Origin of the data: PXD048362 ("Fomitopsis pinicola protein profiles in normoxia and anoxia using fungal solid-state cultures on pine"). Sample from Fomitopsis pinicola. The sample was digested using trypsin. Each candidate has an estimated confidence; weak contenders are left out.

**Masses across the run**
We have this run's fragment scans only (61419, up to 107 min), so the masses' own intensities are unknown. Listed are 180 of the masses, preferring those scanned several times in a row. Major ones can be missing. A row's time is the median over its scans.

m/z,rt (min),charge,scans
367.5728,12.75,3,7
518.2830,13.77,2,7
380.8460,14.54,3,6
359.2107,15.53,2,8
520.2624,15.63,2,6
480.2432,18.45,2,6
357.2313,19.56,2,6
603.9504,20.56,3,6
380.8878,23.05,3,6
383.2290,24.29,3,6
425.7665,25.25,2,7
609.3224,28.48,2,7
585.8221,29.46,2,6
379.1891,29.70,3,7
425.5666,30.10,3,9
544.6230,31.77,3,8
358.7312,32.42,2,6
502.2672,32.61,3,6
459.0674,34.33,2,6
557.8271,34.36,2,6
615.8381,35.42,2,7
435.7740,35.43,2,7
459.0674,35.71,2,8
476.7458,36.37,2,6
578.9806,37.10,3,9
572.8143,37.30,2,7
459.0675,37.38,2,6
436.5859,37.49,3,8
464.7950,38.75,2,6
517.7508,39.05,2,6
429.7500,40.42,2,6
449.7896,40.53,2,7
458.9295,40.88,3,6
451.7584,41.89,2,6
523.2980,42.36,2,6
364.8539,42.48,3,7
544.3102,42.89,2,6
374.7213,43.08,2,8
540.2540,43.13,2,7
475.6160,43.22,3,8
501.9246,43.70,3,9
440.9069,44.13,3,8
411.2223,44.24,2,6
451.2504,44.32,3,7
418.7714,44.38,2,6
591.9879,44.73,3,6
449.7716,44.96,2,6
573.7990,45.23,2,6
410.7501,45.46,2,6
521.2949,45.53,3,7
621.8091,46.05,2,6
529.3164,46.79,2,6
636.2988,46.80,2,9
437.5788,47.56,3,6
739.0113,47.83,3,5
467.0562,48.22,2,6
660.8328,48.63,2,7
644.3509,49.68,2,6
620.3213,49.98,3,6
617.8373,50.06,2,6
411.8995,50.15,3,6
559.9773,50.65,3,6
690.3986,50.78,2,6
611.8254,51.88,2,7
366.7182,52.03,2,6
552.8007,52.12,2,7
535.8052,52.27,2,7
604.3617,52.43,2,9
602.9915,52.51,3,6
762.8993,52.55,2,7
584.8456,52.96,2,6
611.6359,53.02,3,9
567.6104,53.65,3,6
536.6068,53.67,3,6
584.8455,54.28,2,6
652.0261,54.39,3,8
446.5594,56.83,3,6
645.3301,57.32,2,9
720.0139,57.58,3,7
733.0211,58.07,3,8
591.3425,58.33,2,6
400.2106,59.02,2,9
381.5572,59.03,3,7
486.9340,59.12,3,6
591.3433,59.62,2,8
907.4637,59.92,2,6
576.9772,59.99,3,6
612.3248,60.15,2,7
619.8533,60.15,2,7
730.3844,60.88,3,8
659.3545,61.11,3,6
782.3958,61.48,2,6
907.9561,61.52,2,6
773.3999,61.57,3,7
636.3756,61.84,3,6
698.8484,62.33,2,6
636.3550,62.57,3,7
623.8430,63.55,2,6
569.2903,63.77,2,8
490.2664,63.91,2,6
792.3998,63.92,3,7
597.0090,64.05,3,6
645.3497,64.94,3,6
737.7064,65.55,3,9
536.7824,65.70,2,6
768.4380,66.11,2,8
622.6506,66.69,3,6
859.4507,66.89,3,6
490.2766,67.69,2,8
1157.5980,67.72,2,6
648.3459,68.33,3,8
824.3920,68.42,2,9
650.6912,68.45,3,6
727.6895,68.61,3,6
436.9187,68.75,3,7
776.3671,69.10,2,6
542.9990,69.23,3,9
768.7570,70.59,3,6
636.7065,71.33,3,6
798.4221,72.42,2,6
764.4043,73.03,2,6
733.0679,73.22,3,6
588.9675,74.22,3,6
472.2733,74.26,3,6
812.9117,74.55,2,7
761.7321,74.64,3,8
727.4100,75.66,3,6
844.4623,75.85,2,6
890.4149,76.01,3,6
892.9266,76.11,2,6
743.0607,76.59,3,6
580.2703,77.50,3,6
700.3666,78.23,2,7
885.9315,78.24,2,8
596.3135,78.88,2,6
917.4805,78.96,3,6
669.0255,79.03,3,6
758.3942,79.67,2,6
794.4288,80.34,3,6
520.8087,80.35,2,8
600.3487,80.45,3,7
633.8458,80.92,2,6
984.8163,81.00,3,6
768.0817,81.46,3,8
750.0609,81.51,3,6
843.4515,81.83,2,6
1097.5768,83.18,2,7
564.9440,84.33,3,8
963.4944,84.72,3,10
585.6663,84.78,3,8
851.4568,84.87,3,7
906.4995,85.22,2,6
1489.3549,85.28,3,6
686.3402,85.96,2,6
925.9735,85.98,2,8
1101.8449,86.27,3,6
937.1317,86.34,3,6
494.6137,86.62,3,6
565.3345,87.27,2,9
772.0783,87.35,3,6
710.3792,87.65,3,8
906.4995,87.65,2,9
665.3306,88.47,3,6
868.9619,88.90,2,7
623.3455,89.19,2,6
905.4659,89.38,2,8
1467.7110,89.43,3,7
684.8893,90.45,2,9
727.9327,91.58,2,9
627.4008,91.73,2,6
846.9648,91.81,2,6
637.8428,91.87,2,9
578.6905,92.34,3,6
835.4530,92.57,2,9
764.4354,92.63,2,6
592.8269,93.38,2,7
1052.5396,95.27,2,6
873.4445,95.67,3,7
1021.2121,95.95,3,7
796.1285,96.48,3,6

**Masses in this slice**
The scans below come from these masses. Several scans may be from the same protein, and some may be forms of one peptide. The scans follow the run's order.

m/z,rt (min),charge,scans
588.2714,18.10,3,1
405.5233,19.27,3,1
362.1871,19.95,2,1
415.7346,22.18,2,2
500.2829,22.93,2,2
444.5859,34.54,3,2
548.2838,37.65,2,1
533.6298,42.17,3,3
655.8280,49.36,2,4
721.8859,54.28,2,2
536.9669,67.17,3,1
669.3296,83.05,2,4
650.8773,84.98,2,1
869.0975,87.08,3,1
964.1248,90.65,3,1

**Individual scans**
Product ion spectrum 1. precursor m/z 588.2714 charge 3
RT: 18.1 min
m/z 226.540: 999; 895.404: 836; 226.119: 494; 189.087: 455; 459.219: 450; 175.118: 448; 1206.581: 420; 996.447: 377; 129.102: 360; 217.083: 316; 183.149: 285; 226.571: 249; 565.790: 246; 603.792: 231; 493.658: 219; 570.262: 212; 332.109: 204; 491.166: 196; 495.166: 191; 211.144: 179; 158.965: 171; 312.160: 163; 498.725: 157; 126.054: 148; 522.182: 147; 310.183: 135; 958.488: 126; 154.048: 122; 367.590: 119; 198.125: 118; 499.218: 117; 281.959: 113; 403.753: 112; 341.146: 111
Peptide call: SEDPQPITPENENHR, fairly high, 90%
Marked peaks: 175.118 y1, 189.087 a2, 217.083 b2, 332.109 b3, 341.146 int. DPQ, 498.725 y8++, 603.792 y10++, 895.404 y7, 996.447 y8, 1206.581 y10

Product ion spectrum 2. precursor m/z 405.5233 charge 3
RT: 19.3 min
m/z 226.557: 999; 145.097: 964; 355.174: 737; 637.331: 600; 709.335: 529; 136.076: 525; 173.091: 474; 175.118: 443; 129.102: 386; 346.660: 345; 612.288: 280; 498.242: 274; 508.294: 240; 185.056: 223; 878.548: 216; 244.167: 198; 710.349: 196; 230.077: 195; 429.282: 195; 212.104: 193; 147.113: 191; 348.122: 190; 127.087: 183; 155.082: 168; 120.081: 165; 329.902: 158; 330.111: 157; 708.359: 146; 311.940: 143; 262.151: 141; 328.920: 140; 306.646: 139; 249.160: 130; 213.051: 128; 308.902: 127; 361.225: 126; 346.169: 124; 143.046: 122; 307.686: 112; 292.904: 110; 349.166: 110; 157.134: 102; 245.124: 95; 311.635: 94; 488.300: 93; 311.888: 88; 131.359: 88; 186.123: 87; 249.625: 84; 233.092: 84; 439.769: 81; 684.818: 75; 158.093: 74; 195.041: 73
Peptide call: DNYLPNHADR, high, 99%
Marked peaks: 136.076 imm. Y, 158.093 y1-NH3, 175.118 y1, 213.051 b2-NH3, 230.077 b2, 249.625 y4++, 306.646 y5++, 346.169 y6-H2O++, 346.660 y6-NH3++, 355.174 y6++, 498.242 y4, 612.288 y5, 709.335 y6

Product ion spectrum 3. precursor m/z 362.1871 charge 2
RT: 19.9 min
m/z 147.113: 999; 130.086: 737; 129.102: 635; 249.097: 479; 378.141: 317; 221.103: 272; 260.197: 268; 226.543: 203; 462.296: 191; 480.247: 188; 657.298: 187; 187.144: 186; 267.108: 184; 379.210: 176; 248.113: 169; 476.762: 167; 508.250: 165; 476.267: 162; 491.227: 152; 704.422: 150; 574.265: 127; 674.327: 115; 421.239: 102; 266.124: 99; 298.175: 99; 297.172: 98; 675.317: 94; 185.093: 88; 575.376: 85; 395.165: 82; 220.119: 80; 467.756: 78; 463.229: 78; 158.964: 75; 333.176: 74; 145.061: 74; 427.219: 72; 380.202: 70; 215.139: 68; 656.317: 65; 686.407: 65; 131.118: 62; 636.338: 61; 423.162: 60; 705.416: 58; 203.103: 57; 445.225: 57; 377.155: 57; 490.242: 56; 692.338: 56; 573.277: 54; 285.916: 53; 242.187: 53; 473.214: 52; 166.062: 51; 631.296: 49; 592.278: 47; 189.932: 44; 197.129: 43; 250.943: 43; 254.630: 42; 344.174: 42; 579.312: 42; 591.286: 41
Peptide call: SGVFGEK, high, 98%
Marked peaks: 129.102 y1-H2O, 130.086 y1-NH3, 145.061 b2, 147.113 y1, 333.176 y3, 480.247 y4, 579.312 y5, 636.338 y6
Probably mixed in: LQHELTTIK [z=3] - 260.197 y2, 379.210 b3, 462.296 y4, 508.250 b4, 575.376 y5, 704.422 y6

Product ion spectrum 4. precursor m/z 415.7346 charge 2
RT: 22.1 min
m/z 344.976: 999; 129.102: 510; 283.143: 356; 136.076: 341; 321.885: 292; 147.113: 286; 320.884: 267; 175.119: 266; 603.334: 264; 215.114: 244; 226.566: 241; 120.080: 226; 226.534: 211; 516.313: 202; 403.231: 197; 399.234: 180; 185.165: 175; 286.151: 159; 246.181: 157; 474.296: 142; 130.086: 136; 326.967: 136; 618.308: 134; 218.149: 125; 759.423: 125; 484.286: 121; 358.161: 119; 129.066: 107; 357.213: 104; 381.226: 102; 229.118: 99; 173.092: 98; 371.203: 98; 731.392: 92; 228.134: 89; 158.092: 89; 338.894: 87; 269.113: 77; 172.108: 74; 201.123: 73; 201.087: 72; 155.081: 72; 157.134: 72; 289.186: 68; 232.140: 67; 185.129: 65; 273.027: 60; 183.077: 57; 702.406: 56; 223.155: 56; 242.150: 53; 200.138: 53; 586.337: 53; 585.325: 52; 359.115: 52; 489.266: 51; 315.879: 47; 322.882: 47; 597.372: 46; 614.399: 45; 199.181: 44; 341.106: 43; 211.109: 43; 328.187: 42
Peptide call: AGVEVEVK, high, 99%
Marked peaks: 129.066 b2, 129.102 y1-H2O, 130.086 y1-NH3, 147.113 y1, 200.138 a3, 228.134 b3, 246.181 y2, 357.213 y3-H2O, 474.296 y4, 585.325 y5-H2O, 603.334 y5, 702.406 y6, 759.423 y7

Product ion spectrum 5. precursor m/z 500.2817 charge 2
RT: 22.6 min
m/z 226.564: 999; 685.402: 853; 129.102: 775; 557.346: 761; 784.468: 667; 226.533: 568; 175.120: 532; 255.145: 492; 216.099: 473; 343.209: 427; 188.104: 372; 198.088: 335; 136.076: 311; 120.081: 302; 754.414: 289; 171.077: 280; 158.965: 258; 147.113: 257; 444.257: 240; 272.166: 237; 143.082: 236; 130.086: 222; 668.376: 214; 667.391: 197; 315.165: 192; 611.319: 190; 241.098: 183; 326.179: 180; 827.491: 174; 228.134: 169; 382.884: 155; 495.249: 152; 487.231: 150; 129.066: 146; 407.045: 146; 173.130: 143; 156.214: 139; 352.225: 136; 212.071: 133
Peptide call: NTVQLTPAR, high, 99%
Marked peaks: 175.120 y1, 188.104 a2, 198.088 b2-H2O, 216.099 b2, 228.134 int. VQ, 315.165 b3, 326.179 y3-NH3, 343.209 y3, 444.257 y4, 557.346 y5, 667.391 y6-H2O, 668.376 y6-NH3, 685.402 y6, 754.414 b7, 784.468 y7

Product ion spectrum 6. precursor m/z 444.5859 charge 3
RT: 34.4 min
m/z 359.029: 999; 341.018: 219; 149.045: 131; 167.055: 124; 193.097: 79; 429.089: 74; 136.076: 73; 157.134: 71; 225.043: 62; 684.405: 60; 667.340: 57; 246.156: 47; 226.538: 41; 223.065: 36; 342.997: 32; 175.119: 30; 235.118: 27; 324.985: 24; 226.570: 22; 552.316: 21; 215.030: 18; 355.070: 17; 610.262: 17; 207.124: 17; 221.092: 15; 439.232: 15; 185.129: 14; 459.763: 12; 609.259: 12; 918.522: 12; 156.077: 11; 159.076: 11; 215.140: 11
Peptide call: ALSAAPHPLIDAR, fairly high, 90%
Marked peaks: 157.134 a2, 175.119 y1, 185.129 b2, 246.156 y2, 459.763 y8++, 684.405 y6, 918.522 y8

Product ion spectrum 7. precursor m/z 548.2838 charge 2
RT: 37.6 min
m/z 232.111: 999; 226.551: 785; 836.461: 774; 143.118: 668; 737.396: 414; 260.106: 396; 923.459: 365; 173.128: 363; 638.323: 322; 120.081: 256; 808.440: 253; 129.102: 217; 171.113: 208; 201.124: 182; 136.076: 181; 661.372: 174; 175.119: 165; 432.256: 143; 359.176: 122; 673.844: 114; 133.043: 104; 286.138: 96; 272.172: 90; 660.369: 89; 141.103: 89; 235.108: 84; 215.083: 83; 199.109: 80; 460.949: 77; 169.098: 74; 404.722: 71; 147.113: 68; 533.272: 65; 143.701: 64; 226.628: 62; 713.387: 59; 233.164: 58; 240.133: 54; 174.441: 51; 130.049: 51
Peptide call: C(+57.02)VVVSVNYR, medium, 70%
Marked peaks: 133.043 a1, 136.076 imm. Y, 175.119 y1, 232.111 a2, 260.106 b2, 359.176 b3, 638.323 y5, 737.396 y6, 836.461 y7

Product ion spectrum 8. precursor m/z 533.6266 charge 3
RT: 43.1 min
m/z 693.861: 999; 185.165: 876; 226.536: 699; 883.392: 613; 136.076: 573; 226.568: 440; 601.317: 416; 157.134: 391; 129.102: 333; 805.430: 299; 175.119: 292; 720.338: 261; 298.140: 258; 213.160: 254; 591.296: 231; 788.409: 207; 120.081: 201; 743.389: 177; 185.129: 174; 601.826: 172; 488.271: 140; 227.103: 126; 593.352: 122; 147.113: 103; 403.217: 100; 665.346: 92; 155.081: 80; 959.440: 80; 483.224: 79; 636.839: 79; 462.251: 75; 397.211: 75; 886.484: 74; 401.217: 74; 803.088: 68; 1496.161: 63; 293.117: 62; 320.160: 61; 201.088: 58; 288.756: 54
Peptide call: LVGGAPEAVPDVYRR, high, 99%
Marked peaks: 136.076 imm. Y, 175.119 y1, 185.165 a2, 201.088 int. EA, 213.160 b2, 227.103 int. PE, 298.140 int. APE, 403.217 y6++, 488.271 y8++, 593.352 y4, 601.317 y10++, 636.839 y11++, 665.346 y12++, 693.861 y13++, 743.389 y14++, 788.409 y6-NH3, 805.430 y6, 886.484 y7-H2O

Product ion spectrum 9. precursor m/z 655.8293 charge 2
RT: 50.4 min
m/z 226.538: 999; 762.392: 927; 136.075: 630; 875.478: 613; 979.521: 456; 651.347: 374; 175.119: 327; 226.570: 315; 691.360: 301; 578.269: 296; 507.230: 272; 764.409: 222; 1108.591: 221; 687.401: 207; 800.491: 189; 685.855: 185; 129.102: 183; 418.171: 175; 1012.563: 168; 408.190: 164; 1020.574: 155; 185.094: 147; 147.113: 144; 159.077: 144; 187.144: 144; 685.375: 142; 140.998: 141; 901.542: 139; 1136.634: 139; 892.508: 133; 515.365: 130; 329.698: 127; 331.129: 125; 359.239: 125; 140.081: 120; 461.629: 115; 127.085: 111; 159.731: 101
Peptide call: SAGGYIALATAC(+57.02)R, high, 99%
Marked peaks: 136.075 imm. Y, 159.077 b2, 175.119 y1, 418.171 b5-H2O, 507.230 y4, 578.269 y5, 691.360 y6, 762.392 y7, 875.478 y8

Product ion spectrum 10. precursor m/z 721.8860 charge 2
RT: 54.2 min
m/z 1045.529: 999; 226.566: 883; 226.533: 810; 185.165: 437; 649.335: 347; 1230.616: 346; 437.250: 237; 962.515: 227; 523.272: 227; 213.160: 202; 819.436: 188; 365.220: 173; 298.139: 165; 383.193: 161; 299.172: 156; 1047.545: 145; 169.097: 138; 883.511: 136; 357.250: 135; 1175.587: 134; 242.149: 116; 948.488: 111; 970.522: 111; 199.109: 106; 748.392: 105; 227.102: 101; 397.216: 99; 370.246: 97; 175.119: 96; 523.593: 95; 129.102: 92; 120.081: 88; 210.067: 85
Compared with scan 8, the neutral mass is about 156.10 Da lighter. Shared peaks include that scan's b2 and y1. Moved by the same mass, divided by the ion's charge: scan 8's y4 to 437.250 (y3 here), y6 to 649.335 (y5 here), y10++ to 523.272 (y9++ here).
Peptide call: LVGGAPEAVPDVYR, high, 99%
Marked peaks: 169.097 int. AP, 175.119 y1, 185.165 a2, 199.109 int. PE-CO, 213.160 b2, 227.102 int. PE, 298.139 int. APE, 383.193 int. AVPD, 437.250 y3, 523.272 y9++, 649.335 y5, 748.392 y6, 819.436 y7, 948.488 y8, 1045.529 y9, 1230.616 y12

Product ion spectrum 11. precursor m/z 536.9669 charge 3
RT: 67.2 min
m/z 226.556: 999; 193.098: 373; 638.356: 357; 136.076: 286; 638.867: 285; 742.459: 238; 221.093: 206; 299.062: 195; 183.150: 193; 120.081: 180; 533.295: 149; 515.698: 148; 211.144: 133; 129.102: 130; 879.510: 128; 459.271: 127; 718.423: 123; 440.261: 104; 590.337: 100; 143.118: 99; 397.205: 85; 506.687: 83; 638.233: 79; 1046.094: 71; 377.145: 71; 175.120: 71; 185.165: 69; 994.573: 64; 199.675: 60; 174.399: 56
Peptide call: GYIPLADHGLIGNLR, high, 99%
Marked peaks: 136.076 imm. Y, 175.120 y1, 193.098 a2, 221.093 b2, 440.261 y8++, 459.271 y4, 533.295 y10++, 638.356 y12++, 742.459 y7, 879.510 y8

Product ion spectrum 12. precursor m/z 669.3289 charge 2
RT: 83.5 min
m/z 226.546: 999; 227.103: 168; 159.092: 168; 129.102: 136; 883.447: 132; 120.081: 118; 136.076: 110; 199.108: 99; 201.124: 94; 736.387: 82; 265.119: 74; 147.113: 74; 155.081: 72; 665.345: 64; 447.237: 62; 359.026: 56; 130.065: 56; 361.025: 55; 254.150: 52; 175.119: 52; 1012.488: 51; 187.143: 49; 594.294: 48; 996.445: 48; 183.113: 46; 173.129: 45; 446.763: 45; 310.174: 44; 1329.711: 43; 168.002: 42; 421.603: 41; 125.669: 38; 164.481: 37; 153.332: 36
Peptide call: LDPEFAAFWNK, high, 99%
Marked peaks: 120.081 imm. F, 129.102 y1-H2O, 147.113 y1, 159.092 imm. W, 201.124 a2, 447.237 y3, 594.294 y4, 665.345 y5, 736.387 y6, 883.447 y7, 1012.488 y8

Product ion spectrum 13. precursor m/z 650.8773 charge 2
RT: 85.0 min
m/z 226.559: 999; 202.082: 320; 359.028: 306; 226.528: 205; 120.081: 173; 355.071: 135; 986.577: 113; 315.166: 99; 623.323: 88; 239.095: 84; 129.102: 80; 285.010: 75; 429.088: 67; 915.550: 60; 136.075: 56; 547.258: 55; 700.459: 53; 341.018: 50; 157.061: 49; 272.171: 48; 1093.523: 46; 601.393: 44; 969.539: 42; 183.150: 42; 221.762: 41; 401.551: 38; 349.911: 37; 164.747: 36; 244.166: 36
Peptide call: SNLANTVLELVK, fairly high, 90%
Marked peaks: 129.102 y1-H2O, 202.082 b2, 315.166 b3, 601.393 y5, 700.459 y6, 915.550 y8

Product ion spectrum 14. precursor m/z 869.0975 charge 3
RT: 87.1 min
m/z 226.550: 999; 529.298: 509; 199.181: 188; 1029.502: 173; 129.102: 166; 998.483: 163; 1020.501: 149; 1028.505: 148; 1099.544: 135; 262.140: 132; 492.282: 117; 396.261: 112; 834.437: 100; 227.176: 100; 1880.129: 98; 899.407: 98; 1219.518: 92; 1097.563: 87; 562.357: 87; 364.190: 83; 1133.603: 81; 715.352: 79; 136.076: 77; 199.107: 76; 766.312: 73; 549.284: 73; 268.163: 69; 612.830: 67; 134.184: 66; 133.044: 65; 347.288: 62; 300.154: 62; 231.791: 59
Peptide call: AESADKPEAVVLC(+57.02)TLDADLNPTFK selected as M+1, fairly high, 90%
Marked peaks: 129.102 y1-H2O, 133.044 imm. C(cam), 492.282 y4, 549.284 b11++, 834.437 y7, 899.407 b9, 998.483 b10, 1020.501 y9, 1097.563 b11, 1133.603 y10

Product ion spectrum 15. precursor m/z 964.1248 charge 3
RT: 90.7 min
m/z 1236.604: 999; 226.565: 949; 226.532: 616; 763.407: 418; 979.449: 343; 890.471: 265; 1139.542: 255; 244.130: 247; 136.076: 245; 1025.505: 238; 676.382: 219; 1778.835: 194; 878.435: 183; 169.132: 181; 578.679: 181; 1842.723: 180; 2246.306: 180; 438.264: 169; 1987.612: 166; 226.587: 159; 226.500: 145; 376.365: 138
Peptide call: TAALVSTDGSIESYC(+57.02)VPNFDSPSVFAR, fairly high, 90%
Marked peaks: 136.076 imm. Y, 244.130 b3, 438.264 b5-H2O, 676.382 y6, 763.407 y7, 878.435 y8, 1025.505 y9, 1139.542 y10, 1236.604 y11

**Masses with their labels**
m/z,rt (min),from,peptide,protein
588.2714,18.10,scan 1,SEDPQPITPENENHR,Peptidase S9 prolyl oligopeptidase catalytic domain-containing protein (S8DYX2)
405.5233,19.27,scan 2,DNYLPNHADR,Alpha/beta hydrolase fold-3 domain-containing protein (S8EJG8)
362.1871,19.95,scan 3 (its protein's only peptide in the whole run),SGVFGEK,Uncharacterized protein (S8EH70) (rests on one peptide)
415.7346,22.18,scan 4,AGVEVEVK,Alpha/beta hydrolase fold-3 domain-containing protein (S8EJG8)
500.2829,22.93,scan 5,NTVQLTPAR,Alpha/beta hydrolase fold-3 domain-containing protein (S8EJG8)
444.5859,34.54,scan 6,ALSAAPHPLIDAR,Peptidase S9 prolyl oligopeptidase catalytic domain-containing protein (S8DYX2)
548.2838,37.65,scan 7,C(+57.02)VVVSVNYR (uncertain),"Alpha/beta hydrolase fold-3 domain-containing protein (S8EJG8), if the peptide is right"
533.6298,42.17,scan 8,LVGGAPEAVPDVYRR,Peptidase S9 prolyl oligopeptidase catalytic domain-containing protein (S8DYX2)
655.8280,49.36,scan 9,SAGGYIALATAC(+57.02)R,Peptidase S9 prolyl oligopeptidase catalytic domain-containing protein (S8DYX2)
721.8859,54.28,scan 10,LVGGAPEAVPDVYR,Peptidase S9 prolyl oligopeptidase catalytic domain-containing protein (S8DYX2)
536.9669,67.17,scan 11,GYIPLADHGLIGNLR,Glycoside hydrolase family 15 protein (A0A165QEI2)
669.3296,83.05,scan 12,LDPEFAAFWNK,Alpha/beta hydrolase fold-3 domain-containing protein (S8EJG8)
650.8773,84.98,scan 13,SNLANTVLELVK,RNA helicase (S8E5H6)
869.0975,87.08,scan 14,AESADKPEAVVLC(+57.02)TLDADLNPTFK selected as M+1,Peptidase S9 prolyl oligopeptidase catalytic domain-containing protein (S8DYX2)
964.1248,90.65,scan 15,TAALVSTDGSIESYC(+57.02)VPNFDSPSVFAR,Glycoside hydrolase family 15 protein (A0A165QEI2)

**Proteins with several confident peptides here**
- Scans 1, 6, 8, 9, 10 and 14: 6 peptides of Peptidase S9 prolyl oligopeptidase catalytic domain-containing protein (FOMPIDRAFT_1024913, S8DYX2, Fomitopsis schrenkii). These scans cover residues 105-119, 344-367, 489-501, 509-521 and 556-570 of its 669 residues.
- Scans 2, 4, 5 and 12: 4 peptides of Alpha/beta hydrolase fold-3 domain-containing protein (FOMPIDRAFT_1113649, S8EJG8, Fomitopsis schrenkii). These scans cover residues 22-32, 230-238, 244-253 and 298-305 of its 343 residues. Scan 7 may belong here too.
- Scans 11 and 15: 2 peptides of Glycoside hydrolase family 15 protein (DAEQUDRAFT_726619, A0A165QEI2, Daedalea quercina). These scans cover residues 14-55 of its 699 residues.